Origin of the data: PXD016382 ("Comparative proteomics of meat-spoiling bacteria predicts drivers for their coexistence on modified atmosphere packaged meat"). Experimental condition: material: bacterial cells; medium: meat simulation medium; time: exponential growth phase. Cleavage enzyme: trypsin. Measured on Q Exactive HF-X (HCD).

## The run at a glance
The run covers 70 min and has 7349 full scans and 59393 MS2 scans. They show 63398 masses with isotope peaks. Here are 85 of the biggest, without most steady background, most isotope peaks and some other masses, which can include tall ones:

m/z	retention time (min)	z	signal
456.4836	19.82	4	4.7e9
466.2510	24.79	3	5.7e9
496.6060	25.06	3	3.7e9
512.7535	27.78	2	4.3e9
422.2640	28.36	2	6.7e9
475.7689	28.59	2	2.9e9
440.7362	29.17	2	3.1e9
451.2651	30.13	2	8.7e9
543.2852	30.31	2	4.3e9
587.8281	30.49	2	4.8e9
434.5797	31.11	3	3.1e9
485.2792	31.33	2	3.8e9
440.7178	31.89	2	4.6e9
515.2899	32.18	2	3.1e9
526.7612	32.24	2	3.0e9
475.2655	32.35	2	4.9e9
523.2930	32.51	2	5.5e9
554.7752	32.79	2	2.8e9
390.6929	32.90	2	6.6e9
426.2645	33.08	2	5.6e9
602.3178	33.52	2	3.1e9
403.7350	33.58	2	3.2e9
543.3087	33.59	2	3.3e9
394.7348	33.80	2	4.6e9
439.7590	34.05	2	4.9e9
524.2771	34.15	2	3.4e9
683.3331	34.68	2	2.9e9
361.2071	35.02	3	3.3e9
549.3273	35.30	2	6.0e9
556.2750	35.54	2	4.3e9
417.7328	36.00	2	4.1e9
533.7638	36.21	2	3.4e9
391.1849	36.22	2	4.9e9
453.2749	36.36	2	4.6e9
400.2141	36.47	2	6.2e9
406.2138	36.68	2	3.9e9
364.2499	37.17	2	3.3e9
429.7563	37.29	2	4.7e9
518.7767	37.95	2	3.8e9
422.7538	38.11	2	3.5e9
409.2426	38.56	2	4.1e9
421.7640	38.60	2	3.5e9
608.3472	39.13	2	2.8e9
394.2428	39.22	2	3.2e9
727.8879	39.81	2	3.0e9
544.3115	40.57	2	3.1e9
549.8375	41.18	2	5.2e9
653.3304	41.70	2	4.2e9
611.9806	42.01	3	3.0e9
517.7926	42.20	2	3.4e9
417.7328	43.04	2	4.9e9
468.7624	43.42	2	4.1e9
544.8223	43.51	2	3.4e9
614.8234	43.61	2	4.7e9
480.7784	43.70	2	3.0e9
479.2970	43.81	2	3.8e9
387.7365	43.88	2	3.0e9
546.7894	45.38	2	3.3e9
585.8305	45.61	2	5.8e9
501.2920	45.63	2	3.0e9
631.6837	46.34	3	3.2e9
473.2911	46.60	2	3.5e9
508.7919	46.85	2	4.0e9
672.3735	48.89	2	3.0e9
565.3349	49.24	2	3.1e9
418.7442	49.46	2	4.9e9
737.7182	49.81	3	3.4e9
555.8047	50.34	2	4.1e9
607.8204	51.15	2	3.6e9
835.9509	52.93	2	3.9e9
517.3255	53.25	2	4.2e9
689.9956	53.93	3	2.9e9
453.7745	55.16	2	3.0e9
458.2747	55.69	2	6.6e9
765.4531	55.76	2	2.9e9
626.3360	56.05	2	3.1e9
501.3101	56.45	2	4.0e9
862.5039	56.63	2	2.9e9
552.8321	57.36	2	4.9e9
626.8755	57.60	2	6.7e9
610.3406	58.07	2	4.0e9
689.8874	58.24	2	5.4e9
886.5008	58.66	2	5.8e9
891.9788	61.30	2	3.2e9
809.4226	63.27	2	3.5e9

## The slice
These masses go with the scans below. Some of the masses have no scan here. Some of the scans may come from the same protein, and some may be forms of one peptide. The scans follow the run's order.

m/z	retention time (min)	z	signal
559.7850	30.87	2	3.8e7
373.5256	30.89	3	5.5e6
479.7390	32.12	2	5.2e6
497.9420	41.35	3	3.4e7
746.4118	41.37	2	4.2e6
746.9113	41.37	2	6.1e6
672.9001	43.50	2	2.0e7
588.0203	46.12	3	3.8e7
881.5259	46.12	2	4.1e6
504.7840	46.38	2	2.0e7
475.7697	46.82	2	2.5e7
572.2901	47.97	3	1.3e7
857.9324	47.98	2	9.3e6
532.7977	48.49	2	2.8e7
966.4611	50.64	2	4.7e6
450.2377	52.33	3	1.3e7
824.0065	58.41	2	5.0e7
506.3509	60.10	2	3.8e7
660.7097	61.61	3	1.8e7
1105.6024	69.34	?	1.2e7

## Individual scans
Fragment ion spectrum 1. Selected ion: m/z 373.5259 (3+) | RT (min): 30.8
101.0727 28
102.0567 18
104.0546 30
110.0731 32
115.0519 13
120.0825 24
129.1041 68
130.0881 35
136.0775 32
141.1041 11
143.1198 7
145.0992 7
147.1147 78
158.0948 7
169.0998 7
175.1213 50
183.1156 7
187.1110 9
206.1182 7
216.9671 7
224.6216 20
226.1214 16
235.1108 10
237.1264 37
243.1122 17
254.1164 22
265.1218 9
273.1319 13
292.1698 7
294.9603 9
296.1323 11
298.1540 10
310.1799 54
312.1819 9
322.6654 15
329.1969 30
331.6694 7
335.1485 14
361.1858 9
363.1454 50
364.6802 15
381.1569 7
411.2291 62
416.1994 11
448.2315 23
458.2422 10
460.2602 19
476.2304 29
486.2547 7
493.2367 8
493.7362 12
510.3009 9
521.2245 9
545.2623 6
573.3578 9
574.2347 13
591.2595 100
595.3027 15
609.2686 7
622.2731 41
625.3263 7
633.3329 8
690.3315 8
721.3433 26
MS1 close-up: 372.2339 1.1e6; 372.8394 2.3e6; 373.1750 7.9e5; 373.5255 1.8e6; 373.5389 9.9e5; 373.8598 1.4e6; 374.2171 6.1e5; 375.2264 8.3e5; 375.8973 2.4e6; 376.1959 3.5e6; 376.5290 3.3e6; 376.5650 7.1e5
Fragment ions: 102.0567 = a1+, 110.0731 = Imm-H, 129.1041 = y1-H2O+, 130.0881 = y1-NH3+, 136.0775 = Imm-Y, 147.1147 = y1+, 206.1182 = y3++, 237.1264 = int. TY-CO, 265.1218 = int. TY, 292.1698 = y2-H2O+, 296.1323 = b5-H2O++, 310.1799 = y2+, 363.1454 = b3-H2O+, 381.1569 = b3+, 411.2291 = y3+, 476.2304 = b4-H2O+, 486.2547 = y8-H2O++, 510.3009 = y4+, 591.2595 = b5-H2O+, 609.2686 = b5+, 625.3263 = y5+, 690.3315 = b6-H2O+
What it could be:
  ENHIDVTYK: 0.99
Source protein: carbamoyl-phosphate synthase (ammonia) (C122C_0327, A0ABM9V1D7)

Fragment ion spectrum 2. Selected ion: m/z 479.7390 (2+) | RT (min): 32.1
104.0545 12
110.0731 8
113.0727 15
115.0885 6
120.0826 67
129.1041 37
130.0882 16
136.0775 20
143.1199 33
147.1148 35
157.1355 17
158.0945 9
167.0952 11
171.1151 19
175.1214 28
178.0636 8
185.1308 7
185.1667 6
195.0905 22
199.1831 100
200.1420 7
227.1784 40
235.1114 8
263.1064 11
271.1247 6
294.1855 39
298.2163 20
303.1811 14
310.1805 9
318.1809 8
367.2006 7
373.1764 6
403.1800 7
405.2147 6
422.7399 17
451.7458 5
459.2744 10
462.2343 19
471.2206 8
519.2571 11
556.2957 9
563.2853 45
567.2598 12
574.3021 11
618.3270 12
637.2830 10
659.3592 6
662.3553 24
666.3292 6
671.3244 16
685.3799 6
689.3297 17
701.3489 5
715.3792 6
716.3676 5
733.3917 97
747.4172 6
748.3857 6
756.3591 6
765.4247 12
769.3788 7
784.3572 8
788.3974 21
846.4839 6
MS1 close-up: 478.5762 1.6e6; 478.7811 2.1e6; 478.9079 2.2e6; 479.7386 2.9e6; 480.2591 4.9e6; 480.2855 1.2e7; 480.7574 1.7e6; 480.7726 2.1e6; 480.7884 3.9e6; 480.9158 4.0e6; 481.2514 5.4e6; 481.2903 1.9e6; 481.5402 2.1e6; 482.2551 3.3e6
Fragment ions: 104.0545 = Imm-M, 120.0826 = Imm-F, 136.0775 = Imm-Y, 158.0945 = y1-NH3+, 175.1214 = y1+, 271.1247 = b2-NH3+, 403.1800 = b3+, 405.2147 = y6-H2O++, 471.2206 = precursor-NH3++, 556.2957 = y4+, 637.2830 = b5+, 671.3244 = y5+, 756.3591 = a6+, 784.3572 = b6+
What it could be:
  MRDYAFR: 0.95
Source protein: carbamoyl-phosphate synthase (ammonia) (C122C_0327, A0ABM9V1D7)
Probably co-isolated: LIAVTGSNGK (2+), giving 147.1148 = y1+, 227.1784 = b2+, 298.2163 = b3+, 318.1809 = y3+, 462.2343 = y5+, 563.2853 = y6+, 662.3553 = y7+, 733.3917 = y8+, 846.4839 = y9+

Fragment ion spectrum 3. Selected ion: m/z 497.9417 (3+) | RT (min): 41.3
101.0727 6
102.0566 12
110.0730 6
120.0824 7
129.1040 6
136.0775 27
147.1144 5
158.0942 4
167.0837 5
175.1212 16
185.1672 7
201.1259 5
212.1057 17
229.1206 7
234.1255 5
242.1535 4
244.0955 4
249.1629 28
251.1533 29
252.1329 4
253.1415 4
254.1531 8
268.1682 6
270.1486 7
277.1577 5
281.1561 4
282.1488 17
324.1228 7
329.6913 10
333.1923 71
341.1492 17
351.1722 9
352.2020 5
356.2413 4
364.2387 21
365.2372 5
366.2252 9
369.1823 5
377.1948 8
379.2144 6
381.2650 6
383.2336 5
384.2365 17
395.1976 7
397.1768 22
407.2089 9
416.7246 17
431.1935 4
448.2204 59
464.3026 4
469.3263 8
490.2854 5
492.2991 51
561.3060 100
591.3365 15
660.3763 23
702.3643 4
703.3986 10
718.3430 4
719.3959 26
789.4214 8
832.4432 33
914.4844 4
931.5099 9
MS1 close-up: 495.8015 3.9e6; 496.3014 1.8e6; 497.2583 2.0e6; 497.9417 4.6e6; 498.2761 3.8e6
Fragment ions: 101.0727 = Imm-Q, 102.0566 = Imm-E, 110.0730 = Imm-H, 158.0942 = y1-NH3+, 175.1212 = y1+, 201.1259 = int. EV-CO, 212.1057 = int. PN, 229.1206 = int. EV, 242.1535 = int. LQ, 244.0955 = int. NE, 251.1533 = b2+, 281.1561 = y5++, 333.1923 = y3+, 341.1492 = int. PNE, 352.2020 = b6++, 364.2387 = b3+, 379.2144 = int. HLQ, 416.7246 = b7++, 431.1935 = y4-NH3+, 448.2204 = y4+, 464.3026 = a4+, 492.2991 = b4+, 561.3060 = y5+, 660.3763 = y6+, 703.3986 = b6+, 789.4214 = y7+, 832.4432 = b7+, 914.4844 = b8-NH3+, 931.5099 = b8+
What it could be:
  LHLQPNEVIDGTR: 0.99
Source protein: carbamoyl-phosphate synthase (ammonia) (C122C_0327, A0ABM9V1D7)

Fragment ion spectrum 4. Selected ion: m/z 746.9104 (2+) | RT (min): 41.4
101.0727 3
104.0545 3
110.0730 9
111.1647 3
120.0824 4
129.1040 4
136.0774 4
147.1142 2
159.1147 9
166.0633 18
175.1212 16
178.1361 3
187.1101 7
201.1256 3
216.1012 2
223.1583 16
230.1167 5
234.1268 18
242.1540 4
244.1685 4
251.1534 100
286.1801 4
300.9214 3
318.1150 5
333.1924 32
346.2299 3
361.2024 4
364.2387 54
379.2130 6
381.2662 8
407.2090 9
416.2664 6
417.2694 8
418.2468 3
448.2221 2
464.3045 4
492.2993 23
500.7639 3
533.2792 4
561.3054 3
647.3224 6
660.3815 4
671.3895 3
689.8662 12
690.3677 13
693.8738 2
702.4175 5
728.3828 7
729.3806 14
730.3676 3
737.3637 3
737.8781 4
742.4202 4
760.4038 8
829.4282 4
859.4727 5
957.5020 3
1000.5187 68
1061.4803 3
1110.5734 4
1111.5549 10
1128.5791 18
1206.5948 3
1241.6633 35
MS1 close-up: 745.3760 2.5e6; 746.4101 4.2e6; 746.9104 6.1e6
Fragment ions: 101.0727 = Imm-Q, 110.0730 = Imm-H, 175.1212 = y1+, 223.1583 = a2+, 242.1540 = int. LQ, 251.1534 = b2+, 333.1924 = y3+, 346.2299 = b3-H2O+, 364.2387 = b3+, 379.2130 = int. HLQ, 448.2221 = y4+, 464.3045 = a4+, 492.2993 = b4+, 500.7639 = y9++, 561.3054 = y5+, 660.3815 = y6+, 689.8662 = y12++, 690.3677 = y12++ isotope, 1000.5187 = y9+, 1110.5734 = y10-H2O+, 1111.5549 = y10-NH3+, 1128.5791 = y10+, 1241.6633 = y11+
What it could be:
  LHLQPNEVIDGTR with an M+1 precursor: 0.99
Source protein: carbamoyl-phosphate synthase (ammonia) (C122C_0327, A0ABM9V1D7)

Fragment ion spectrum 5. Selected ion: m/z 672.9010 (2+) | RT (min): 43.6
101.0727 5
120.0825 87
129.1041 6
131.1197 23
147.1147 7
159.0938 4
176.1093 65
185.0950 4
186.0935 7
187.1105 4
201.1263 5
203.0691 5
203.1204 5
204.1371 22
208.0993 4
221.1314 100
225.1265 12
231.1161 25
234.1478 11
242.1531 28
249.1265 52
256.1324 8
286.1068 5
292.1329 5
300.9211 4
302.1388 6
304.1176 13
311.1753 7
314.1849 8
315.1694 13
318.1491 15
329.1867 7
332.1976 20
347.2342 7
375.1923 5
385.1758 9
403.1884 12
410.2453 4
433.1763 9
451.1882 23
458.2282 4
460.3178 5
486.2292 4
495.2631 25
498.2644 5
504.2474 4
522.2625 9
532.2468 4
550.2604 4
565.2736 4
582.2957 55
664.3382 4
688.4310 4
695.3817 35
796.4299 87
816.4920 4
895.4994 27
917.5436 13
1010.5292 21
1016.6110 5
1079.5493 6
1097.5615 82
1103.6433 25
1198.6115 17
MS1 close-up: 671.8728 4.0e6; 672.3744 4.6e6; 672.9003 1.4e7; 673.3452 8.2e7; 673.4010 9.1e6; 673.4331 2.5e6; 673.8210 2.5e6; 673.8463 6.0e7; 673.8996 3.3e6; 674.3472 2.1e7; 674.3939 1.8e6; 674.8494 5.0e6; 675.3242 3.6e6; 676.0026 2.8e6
Fragment ions: 101.0727 = Imm-Q, 129.1041 = y1-H2O+, 147.1147 = y1+, 225.1265 = b2-NH3+, 234.1478 = y2+, 242.1531 = b2+, 311.1753 = b3-H2O+, 329.1867 = b3+, 347.2342 = y3+, 410.2453 = b4-H2O+, 460.3178 = y4+, 688.4310 = y6+, 816.4920 = y7+, 917.5436 = y8+, 1016.6110 = y9+, 1103.6433 = y10+
What it could be:
  LQSVTQEVIISK: 0.90
Source protein: carbamoyl-phosphate synthase (ammonia) (C122C_0327, A0ABM9V1D7)
Probably co-isolated: FTSDVTLSYQGK (2+), giving 204.1371 = y2+, 249.1265 = b2+, 332.1976 = y3+, 451.1882 = b4+, 495.2631 = y4+, 550.2604 = b5+, 582.2957 = y5+, 695.3817 = y6+, 796.4299 = y7+, 895.4994 = y8+, 1010.5292 = y9+, 1097.5615 = y10+, 1198.6115 = y11+

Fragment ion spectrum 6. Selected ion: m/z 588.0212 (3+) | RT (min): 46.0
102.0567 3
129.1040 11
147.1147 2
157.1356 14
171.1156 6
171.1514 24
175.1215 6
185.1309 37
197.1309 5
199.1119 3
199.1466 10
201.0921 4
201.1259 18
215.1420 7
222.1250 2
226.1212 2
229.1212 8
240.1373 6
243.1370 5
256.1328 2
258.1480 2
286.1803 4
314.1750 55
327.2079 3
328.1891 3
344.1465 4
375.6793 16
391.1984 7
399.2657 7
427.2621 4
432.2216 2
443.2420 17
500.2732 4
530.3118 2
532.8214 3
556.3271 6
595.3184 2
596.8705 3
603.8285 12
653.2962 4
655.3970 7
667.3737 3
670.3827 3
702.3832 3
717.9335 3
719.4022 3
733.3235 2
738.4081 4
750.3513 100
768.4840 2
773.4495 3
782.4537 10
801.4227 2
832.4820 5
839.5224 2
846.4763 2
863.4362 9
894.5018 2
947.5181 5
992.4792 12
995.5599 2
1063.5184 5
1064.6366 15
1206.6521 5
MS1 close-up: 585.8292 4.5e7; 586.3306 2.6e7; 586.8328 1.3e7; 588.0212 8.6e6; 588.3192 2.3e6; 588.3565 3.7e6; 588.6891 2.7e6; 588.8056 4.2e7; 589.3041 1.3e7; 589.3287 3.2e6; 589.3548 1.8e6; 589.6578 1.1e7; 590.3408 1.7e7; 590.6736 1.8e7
Fragment ions: 102.0567 = Imm-E, 171.1514 = a2+, 175.1215 = y1+, 199.1466 = b2+, 222.1250 = y4++, 328.1891 = b3+, 443.2420 = y4+, 532.8214 = y10++, 556.3271 = y5+, 596.8705 = y11++, 655.3970 = y6+, 717.9335 = y13++, 768.4840 = y7+, 773.4495 = y14-H2O++, 782.4537 = y14++, 839.5224 = y8+, 1064.6366 = y10+
What it could be:
  VVELEKPQAIVIPGNR: 0.99
Source protein: carbamoyl-phosphate synthase (ammonia) (C122C_0327, A0ABM9V1D7)

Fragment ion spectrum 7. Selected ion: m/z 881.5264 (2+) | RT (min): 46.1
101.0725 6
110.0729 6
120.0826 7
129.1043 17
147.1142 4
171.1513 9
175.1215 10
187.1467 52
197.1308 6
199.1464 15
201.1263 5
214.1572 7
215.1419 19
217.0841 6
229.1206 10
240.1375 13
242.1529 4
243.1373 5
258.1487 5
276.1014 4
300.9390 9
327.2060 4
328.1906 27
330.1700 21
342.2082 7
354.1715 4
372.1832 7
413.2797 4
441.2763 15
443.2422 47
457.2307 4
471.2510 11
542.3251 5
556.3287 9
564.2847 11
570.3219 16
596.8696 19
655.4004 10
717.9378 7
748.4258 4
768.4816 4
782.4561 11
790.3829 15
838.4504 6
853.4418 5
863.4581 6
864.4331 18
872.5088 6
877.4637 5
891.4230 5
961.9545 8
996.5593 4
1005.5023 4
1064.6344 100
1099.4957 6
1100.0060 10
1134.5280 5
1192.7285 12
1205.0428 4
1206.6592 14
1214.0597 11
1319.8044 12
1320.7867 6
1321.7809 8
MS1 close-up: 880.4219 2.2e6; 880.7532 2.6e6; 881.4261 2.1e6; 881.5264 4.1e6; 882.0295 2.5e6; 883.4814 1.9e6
The same neutral mass as scan 6, at another charge and at about the same time. Shared peaks include that scan's y4+, y5+, y6+, y7+, y10+, y11++, y13++ and y14++.
Fragment ions: 101.0725 = Imm-Q, 171.1513 = a2+, 175.1215 = y1+, 199.1464 = b2+, 201.1263 = int. VE-CO, 215.1419 = int. EL-CO, 229.1206 = int. VE, 240.1375 = int. EK-H2O, 243.1373 = int. EL, 258.1487 = int. EK, 328.1906 = b3+, 342.2082 = int. VEL, 354.1715 = int. ELE-H2O, 372.1832 = int. ELE, 413.2797 = a4+, 441.2763 = b4+, 443.2422 = y4+, 471.2510 = int. VELE, 542.3251 = a5+, 556.3287 = y5+, 570.3219 = b5+, 596.8696 = y11++, 655.4004 = y6+, 717.9378 = y13++, 768.4816 = y7+, 782.4561 = y14++, 1064.6344 = y10+, 1192.7285 = y11+, 1319.8044 = b12+, 1321.7809 = y12+
What it could be:
  VVELEKPQAIVIPGNR: 0.99
Source protein: carbamoyl-phosphate synthase (ammonia) (C122C_0327, A0ABM9V1D7)

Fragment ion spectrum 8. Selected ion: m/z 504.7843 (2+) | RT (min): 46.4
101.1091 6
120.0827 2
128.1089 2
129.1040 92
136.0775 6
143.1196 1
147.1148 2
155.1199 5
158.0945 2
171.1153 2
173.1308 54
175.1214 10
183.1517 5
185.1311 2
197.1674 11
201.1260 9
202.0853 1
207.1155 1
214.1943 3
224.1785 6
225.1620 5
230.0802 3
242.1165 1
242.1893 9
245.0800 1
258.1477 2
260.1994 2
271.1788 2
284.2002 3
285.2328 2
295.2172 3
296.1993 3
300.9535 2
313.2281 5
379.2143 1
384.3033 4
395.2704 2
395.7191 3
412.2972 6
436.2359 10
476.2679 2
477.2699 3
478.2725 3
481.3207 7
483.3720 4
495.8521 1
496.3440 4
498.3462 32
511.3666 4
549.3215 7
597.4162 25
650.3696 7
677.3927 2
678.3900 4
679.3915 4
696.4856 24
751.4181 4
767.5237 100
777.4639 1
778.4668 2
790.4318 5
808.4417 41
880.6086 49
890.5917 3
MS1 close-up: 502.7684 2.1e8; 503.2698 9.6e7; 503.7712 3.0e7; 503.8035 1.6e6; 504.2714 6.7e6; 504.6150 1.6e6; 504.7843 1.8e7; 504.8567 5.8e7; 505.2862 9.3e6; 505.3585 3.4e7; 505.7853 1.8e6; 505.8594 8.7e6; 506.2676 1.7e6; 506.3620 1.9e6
Fragment ions: 120.0827 = Imm-F, 158.0945 = y1-NH3+, 173.1308 = a2+, 175.1214 = y1+, 201.1260 = b2+, 258.1477 = b3+, 379.2143 = y3+, 395.7191 = y8-H2O++, 436.2359 = y4+, 549.3215 = y5+, 650.3696 = y6+, 751.4181 = y7+, 790.4318 = y8-H2O+, 808.4417 = y8+
What it could be:
  SIGTTLGFGR: 0.99
Source protein: carbamoyl-phosphate synthase (ammonia) (C122C_0327, A0ABM9V1D7)

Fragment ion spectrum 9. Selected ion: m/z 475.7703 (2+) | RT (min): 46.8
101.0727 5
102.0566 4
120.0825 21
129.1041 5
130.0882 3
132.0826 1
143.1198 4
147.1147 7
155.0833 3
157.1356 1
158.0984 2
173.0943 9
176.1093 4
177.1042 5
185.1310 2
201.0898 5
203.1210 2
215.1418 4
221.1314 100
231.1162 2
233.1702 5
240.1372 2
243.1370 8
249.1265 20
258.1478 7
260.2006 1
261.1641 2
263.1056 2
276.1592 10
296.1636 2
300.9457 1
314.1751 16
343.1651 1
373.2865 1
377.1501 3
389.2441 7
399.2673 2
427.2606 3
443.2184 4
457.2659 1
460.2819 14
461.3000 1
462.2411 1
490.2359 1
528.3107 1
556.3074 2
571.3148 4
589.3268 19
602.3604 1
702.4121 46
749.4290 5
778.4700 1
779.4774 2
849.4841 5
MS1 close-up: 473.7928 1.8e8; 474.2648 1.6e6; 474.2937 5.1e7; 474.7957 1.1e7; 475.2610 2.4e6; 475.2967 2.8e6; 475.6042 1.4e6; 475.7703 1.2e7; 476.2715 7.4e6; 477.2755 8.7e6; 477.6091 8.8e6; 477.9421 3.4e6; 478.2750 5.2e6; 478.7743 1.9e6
Fragment ions: 102.0566 = Imm-E, 120.0825 = Imm-F, 129.1041 = y1-H2O+, 130.0882 = y1-NH3+, 147.1147 = y1+, 157.1356 = int. AL-CO, 173.0943 = int. EA-CO, 185.1310 = int. AL, 201.0898 = int. EA, 215.1418 = int. IE-CO, 221.1314 = a2+, 231.1162 = b2-H2O+, 243.1370 = int. IE, 249.1265 = b2+, 258.1478 = y2-H2O+, 261.1641 = int. FI, 276.1592 = y2+, 296.1636 = int. IEA-H2O, 314.1751 = int. IEA, 389.2441 = y3+, 427.2606 = int. IEAL, 443.2184 = int. EALE, 460.2819 = y4+, 571.3148 = y5-H2O+, 589.3268 = y5+, 702.4121 = y6+, 849.4841 = y7+
What it could be:
  TFIEALEK: 0.99
Source protein: carbamoyl-phosphate synthase (ammonia) (C122C_0327, A0ABM9V1D7)

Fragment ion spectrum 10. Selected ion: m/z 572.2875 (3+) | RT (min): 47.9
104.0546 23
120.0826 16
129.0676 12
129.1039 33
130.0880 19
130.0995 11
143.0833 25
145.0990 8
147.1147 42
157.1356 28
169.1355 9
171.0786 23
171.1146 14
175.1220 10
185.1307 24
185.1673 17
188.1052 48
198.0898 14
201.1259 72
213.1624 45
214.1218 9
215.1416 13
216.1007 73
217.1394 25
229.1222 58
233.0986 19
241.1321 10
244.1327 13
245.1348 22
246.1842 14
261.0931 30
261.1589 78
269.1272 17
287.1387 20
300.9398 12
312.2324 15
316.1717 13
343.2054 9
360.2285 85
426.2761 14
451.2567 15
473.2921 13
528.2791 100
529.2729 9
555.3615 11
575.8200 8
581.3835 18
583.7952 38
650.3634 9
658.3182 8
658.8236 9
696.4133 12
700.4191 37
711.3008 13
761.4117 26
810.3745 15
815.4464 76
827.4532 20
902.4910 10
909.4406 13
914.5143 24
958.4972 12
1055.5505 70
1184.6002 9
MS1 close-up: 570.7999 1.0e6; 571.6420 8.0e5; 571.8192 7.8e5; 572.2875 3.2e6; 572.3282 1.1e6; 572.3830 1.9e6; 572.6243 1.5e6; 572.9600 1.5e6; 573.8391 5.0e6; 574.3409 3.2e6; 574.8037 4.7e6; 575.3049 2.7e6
Fragment ions: 104.0546 = Imm-M, 129.1039 = y1-H2O+, 130.0880 = y1-NH3+, 147.1147 = y1+, 188.1052 = a2+, 198.0898 = b2-H2O+, 216.1007 = b2+, 246.1842 = y2+, 269.1272 = b3-H2O+, 287.1387 = b3+, 316.1717 = int. AIM, 528.2791 = y9++, 581.3835 = y5+, 583.7952 = y10-H2O++, 658.3182 = y11++, 658.8236 = y11++ isotope, 696.4133 = y6+, 711.3008 = int. PMMDHV, 827.4532 = y7+, 958.4972 = y8+, 1055.5505 = y9+, 1184.6002 = y10+
What it could be:
  NTAIMEPMMDHVVVK: 0.99
Source protein: carbamoyl-phosphate synthase (ammonia) (C122C_0327, A0ABM9V1D7)

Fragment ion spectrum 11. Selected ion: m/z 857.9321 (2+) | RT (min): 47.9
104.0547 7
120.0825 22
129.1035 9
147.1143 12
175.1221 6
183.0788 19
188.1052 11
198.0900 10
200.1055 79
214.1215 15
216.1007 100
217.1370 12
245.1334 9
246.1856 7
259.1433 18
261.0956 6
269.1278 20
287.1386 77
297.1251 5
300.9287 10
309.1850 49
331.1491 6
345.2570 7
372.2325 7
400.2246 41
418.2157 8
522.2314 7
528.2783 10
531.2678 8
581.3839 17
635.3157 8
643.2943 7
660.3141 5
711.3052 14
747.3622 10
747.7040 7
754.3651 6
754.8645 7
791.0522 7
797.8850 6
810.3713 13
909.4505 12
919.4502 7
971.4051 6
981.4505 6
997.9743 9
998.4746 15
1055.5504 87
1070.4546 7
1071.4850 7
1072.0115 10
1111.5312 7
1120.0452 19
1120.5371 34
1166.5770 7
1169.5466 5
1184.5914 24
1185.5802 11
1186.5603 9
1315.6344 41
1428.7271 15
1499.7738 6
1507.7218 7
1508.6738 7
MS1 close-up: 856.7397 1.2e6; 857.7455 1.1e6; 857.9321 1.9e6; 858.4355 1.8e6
Same neutral mass as scan 10, at another charge and at about the same time. Shared peaks include scan 10's b2+, b3+, y1+, y2+, y5+, y9+, y9++ and y10+.
Fragment ions: 104.0547 = Imm-M, 129.1035 = y1-H2O+, 147.1143 = y1+, 188.1052 = a2+, 198.0900 = b2-H2O+, 216.1007 = b2+, 245.1334 = int. IM, 246.1856 = y2+, 259.1433 = a3+, 261.0956 = int. ME, 269.1278 = b3-H2O+, 287.1386 = b3+, 345.2570 = y3+, 400.2246 = b4+, 528.2783 = y9++, 531.2678 = b5+, 581.3839 = y5+, 660.3141 = b6+, 711.3052 = int. PMMDHV, 1055.5504 = y9+, 1166.5770 = y10-H2O+, 1184.5914 = y10+, 1315.6344 = y11+, 1428.7271 = y12+, 1499.7738 = y13+
What it could be:
  NTAIMEPMMDHVVVK: 0.99
Source protein: carbamoyl-phosphate synthase (ammonia) (C122C_0327, A0ABM9V1D7)

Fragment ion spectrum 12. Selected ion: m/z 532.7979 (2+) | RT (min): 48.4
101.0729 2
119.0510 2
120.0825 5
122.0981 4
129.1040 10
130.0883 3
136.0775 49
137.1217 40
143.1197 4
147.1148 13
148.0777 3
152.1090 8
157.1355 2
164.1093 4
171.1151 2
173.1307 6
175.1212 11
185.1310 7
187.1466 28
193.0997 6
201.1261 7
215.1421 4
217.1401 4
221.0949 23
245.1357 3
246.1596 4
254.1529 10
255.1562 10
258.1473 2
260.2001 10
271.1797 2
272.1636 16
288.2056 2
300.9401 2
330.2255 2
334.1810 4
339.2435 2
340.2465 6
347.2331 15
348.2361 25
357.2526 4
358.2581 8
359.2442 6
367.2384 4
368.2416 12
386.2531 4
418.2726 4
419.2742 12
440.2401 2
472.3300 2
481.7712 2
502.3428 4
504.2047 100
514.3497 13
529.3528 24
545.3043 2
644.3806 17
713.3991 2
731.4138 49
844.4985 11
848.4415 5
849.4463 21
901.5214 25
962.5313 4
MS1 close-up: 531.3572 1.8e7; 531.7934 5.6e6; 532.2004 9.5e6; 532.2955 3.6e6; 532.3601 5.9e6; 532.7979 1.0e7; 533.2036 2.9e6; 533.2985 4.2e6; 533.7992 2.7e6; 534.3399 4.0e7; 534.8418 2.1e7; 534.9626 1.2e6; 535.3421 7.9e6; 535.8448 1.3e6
Fragment ions: 136.0775 = Imm-Y, 175.1212 = y1+, 193.0997 = a2+, 221.0949 = b2+, 246.1596 = y2+, 258.1473 = int. GLS, 334.1810 = b3+, 359.2442 = y3+, 472.3300 = y4+, 529.3528 = y5+, 644.3806 = y6+, 713.3991 = y7-H2O+, 731.4138 = y7+, 844.4985 = y8+, 901.5214 = y9+
What it could be:
  YGLSDGLLAR: 0.99
Source protein: carbamoyl-phosphate synthase (ammonia) (C122C_0327, A0ABM9V1D7)

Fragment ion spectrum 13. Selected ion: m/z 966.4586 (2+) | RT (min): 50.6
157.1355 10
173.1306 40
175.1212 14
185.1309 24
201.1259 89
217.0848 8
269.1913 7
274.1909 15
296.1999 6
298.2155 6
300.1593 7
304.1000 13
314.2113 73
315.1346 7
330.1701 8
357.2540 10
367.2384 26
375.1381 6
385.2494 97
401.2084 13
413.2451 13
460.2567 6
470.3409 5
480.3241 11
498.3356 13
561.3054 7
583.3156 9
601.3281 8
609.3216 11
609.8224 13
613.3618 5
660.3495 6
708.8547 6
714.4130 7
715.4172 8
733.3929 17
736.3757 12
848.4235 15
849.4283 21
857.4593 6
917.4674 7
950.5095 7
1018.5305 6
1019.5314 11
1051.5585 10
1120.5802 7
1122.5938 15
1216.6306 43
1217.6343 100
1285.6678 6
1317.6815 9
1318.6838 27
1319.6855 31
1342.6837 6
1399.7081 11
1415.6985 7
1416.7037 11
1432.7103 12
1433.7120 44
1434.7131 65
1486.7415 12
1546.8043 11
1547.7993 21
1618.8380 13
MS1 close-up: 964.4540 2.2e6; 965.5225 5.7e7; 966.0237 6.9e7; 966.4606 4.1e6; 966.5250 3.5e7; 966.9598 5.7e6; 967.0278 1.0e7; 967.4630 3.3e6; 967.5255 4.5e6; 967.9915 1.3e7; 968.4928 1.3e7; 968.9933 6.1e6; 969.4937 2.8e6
Fragment ions: 175.1212 = y1+, 304.1000 = b3+, 375.1381 = b4+, 736.3757 = y6+, 950.5095 = y8+, 1051.5585 = y9+, 1122.5938 = y10+, 1285.6678 = y11+, 1342.6837 = y12+, 1399.7081 = y13+, 1486.7415 = y14+
What it could be:
  MGDAASGGYATTITMSELR: 0.90
Source protein: carbamoyl-phosphate synthase (ammonia) (C122C_0327, A0ABM9V1D7)

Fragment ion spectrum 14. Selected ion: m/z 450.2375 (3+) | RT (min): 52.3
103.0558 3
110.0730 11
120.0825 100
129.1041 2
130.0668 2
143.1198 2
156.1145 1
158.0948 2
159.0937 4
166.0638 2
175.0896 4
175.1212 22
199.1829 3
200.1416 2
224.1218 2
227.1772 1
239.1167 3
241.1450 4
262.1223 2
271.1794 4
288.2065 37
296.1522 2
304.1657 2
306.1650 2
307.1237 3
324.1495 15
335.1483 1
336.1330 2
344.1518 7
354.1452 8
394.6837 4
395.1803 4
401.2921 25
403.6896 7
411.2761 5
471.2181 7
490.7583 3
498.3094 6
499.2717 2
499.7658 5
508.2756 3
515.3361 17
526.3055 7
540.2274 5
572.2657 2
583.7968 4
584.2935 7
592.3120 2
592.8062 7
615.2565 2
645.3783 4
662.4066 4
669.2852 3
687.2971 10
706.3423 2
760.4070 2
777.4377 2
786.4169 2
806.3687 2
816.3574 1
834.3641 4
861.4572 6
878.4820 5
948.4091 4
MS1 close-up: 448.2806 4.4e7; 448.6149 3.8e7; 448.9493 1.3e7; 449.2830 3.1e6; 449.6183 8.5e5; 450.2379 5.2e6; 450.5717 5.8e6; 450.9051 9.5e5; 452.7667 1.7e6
Fragment ions: 110.0730 = Imm-H, 120.0825 = Imm-F, 158.0948 = y1-NH3+, 159.0937 = Imm-W, 175.1212 = y1+, 199.1829 = int. II-CO, 227.1772 = int. II, 239.1167 = int. HT, 262.1223 = int. FN, 271.1794 = y2-NH3+, 288.2065 = y2+, 296.1522 = int. WH-CO, 306.1650 = a2+, 324.1495 = int. WH, 335.1483 = b5-H2O++, 336.1330 = int. HTD-H2O, 344.1518 = b5++, 354.1452 = int. HTD, 401.2921 = y3+, 471.2181 = b3+, 498.3094 = y4-NH3+, 499.2717 = y8-H2O++, 499.7658 = y8-NH3++, 508.2756 = y8++, 515.3361 = y4+, 540.2274 = int. WHTD, 572.2657 = b4+, 592.3120 = y9-H2O++, 592.8062 = y9-NH3++, 645.3783 = y5-NH3+, 662.4066 = y5+, 669.2852 = b5-H2O+, 687.2971 = b5+, 760.4070 = y6-NH3+, 777.4377 = y6+, 806.3687 = a6+, 816.3574 = b6-H2O+, 834.3641 = b6+, 861.4572 = y7-NH3+, 878.4820 = y7+, 948.4091 = b7+
What it could be:
  FWHTDFNIIR: 0.99
Source protein: carbamoyl-phosphate synthase (ammonia) (C122C_0327, A0ABM9V1D7)

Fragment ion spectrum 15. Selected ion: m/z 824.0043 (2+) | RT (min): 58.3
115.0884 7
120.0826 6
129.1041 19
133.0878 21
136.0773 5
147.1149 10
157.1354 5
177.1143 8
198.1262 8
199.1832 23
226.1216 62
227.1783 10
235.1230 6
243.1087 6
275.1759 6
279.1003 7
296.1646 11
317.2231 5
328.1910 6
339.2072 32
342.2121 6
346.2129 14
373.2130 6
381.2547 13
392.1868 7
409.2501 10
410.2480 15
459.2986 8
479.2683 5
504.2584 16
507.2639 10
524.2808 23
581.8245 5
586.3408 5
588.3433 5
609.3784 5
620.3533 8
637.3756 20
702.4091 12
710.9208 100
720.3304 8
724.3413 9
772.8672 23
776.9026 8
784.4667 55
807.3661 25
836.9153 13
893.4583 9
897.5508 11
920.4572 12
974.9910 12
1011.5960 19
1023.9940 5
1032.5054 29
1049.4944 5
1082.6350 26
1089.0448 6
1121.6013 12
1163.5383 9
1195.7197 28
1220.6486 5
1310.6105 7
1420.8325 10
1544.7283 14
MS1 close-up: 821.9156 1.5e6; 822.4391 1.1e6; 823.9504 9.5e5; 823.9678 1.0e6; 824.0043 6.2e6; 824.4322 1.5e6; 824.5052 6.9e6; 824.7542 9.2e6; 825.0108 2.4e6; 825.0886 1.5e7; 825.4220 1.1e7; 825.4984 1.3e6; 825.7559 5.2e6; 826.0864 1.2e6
Fragment ions: 129.1041 = y1-H2O+, 147.1149 = y1+, 199.1832 = a2+, 227.1783 = b2+, 275.1759 = y2+, 339.2072 = int. IPQ, 346.2129 = y3+, 410.2480 = int. PQLA, 459.2986 = y4+, 588.3433 = y5+, 637.3756 = int. PQLANL, 702.4091 = y13-NH3++, 710.9208 = y13++, 784.4667 = y7+, 897.5508 = y8+, 1011.5960 = y9+, 1082.6350 = y10+, 1195.7197 = y11+, 1420.8325 = y13+
What it could be:
  IIPQLANLPVEIAQK: 0.99
Source protein: carbamoyl-phosphate synthase (ammonia) (C122C_0327, A0ABM9V1D7)

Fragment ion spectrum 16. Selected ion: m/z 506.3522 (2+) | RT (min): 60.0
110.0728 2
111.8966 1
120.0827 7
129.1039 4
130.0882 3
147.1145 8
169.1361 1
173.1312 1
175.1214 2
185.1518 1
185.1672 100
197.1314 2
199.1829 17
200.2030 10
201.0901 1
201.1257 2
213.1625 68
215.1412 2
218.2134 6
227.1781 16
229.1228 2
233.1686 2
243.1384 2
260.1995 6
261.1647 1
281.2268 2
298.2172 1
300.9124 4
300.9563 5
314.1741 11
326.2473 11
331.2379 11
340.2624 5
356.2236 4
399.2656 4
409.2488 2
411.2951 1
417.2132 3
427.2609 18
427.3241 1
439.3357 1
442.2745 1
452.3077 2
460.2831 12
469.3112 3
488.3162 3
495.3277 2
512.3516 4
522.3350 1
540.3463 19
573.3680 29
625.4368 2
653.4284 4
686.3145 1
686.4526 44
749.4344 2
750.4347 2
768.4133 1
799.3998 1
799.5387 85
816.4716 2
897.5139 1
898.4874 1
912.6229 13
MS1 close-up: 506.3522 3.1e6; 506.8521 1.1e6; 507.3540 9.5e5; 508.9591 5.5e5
Fragment ions: 129.1039 = y1-H2O+, 130.0882 = y1-NH3+, 147.1145 = y1+, 185.1672 = a2+, 199.1829 = int. LL-CO, 201.0901 = int. EA, 213.1625 = b2+, 215.1412 = int. IE-CO, 227.1781 = int. LL, 243.1384 = int. IE, 260.1995 = y2+, 314.1741 = int. IEA, 326.2473 = b3+, 331.2379 = y3+, 340.2624 = int. LLL, 356.2236 = int. LIE, 427.2609 = int. LIEA, 439.3357 = b4+, 442.2745 = y4-H2O+, 460.2831 = y4+, 469.3112 = int. LLIE, 573.3680 = y5+, 686.4526 = y6+, 799.5387 = y7+, 912.6229 = y8+
What it could be:
  VLLLIEAIK: 0.99
Source protein: carbamoyl-phosphate synthase (ammonia) (C122C_0327, A0ABM9V1D7)

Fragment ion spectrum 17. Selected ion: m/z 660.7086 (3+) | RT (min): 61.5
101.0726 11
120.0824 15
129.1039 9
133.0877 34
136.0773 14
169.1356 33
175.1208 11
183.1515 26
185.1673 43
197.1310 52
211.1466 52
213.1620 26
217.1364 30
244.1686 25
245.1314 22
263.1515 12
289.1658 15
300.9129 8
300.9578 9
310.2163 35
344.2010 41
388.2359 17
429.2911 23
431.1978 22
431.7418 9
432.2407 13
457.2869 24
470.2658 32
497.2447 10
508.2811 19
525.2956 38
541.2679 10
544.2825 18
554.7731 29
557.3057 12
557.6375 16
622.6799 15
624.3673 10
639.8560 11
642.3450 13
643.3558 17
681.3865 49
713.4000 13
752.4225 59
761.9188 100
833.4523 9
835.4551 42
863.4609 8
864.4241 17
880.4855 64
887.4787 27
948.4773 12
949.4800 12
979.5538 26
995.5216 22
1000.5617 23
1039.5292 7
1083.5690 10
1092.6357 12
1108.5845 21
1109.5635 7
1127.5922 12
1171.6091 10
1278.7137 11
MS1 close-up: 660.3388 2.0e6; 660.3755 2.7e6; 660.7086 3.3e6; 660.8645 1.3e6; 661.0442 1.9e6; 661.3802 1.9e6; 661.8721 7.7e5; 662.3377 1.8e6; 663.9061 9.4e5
Fragment ions: 101.0726 = Imm-Q, 120.0824 = Imm-F, 169.1356 = int. PV-CO, 175.1208 = y1+, 183.1515 = a2+, 185.1673 = int. LV-CO, 197.1310 = int. PV, 211.1466 = b2+, 213.1620 = int. LV, 217.1364 = int. FP-CO, 245.1314 = int. FP, 263.1515 = y4++, 289.1658 = y2+, 310.2163 = b3+, 344.2010 = int. PVF, 388.2359 = y3+, 429.2911 = a4+, 431.1978 = int. PFGE, 457.2869 = b4+, 470.2658 = int. ELVQ, 525.2956 = y4+, 544.2825 = int. PFGEL, 557.3057 = y15+++, 557.6375 = y15+++ isotope, 622.6799 = y17+++, 624.3673 = y5+, 639.8560 = y12++, 643.3558 = int. PFGELV, 681.3865 = y6+, 752.4225 = y7+, 761.9188 = y14++, 835.4551 = y15++, 863.4609 = y8-NH3+, 880.4855 = y8+, 887.4787 = b8+, 979.5538 = y9+, 1000.5617 = b9+, 1092.6357 = y10+, 1278.7137 = y12+
What it could be:
  LPVFPFGELVQAGVHVNR with an M+1 precursor: 0.99
Source protein: carbamoyl-phosphate synthase (ammonia) (C122C_0327, A0ABM9V1D7)

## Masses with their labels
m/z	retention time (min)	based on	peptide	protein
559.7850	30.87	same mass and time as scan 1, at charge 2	ENHIDVTYK	carbamoyl-phosphate synthase (ammonia) (A0ABM9V1D7)
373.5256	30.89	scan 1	ENHIDVTYK	carbamoyl-phosphate synthase (ammonia) (A0ABM9V1D7)
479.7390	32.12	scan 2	MRDYAFR	carbamoyl-phosphate synthase (ammonia) (A0ABM9V1D7)
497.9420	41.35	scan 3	LHLQPNEVIDGTR	carbamoyl-phosphate synthase (ammonia) (A0ABM9V1D7)
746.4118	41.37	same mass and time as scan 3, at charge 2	LHLQPNEVIDGTR	carbamoyl-phosphate synthase (ammonia) (A0ABM9V1D7)
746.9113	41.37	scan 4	LHLQPNEVIDGTR with an M+1 precursor	carbamoyl-phosphate synthase (ammonia) (A0ABM9V1D7)
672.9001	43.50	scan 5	LQSVTQEVIISK	carbamoyl-phosphate synthase (ammonia) (A0ABM9V1D7)
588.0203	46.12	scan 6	VVELEKPQAIVIPGNR	carbamoyl-phosphate synthase (ammonia) (A0ABM9V1D7)
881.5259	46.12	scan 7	VVELEKPQAIVIPGNR	carbamoyl-phosphate synthase (ammonia) (A0ABM9V1D7)
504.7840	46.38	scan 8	SIGTTLGFGR	carbamoyl-phosphate synthase (ammonia) (A0ABM9V1D7)
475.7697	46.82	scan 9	TFIEALEK	carbamoyl-phosphate synthase (ammonia) (A0ABM9V1D7)
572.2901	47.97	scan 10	NTAIMEPMMDHVVVK	carbamoyl-phosphate synthase (ammonia) (A0ABM9V1D7)
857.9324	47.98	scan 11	NTAIMEPMMDHVVVK	carbamoyl-phosphate synthase (ammonia) (A0ABM9V1D7)
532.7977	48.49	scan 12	YGLSDGLLAR	carbamoyl-phosphate synthase (ammonia) (A0ABM9V1D7)
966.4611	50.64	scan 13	MGDAASGGYATTITMSELR	carbamoyl-phosphate synthase (ammonia) (A0ABM9V1D7)
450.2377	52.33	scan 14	FWHTDFNIIR	carbamoyl-phosphate synthase (ammonia) (A0ABM9V1D7)
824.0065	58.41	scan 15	IIPQLANLPVEIAQK	carbamoyl-phosphate synthase (ammonia) (A0ABM9V1D7)
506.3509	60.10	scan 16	VLLLIEAIK	carbamoyl-phosphate synthase (ammonia) (A0ABM9V1D7)
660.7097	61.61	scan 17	LPVFPFGELVQAGVHVNR with an M+1 precursor	carbamoyl-phosphate synthase (ammonia) (A0ABM9V1D7)
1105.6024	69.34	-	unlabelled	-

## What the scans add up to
- Scans 1, 2, 3, 4, 5, 6, 7, 8, 9, 10, 11, 12, 13, 14, 15, 16 and 17: 14 peptides of carbamoyl-phosphate synthase (ammonia) (C122C_0327, A0ABM9V1D7). These scans cover residues 200-211, 267-273, 346-378, 386-403, 440-448, 496-515, 520-528, 572-590, 629-644, 704-718 and 814-826 of its 837 residues.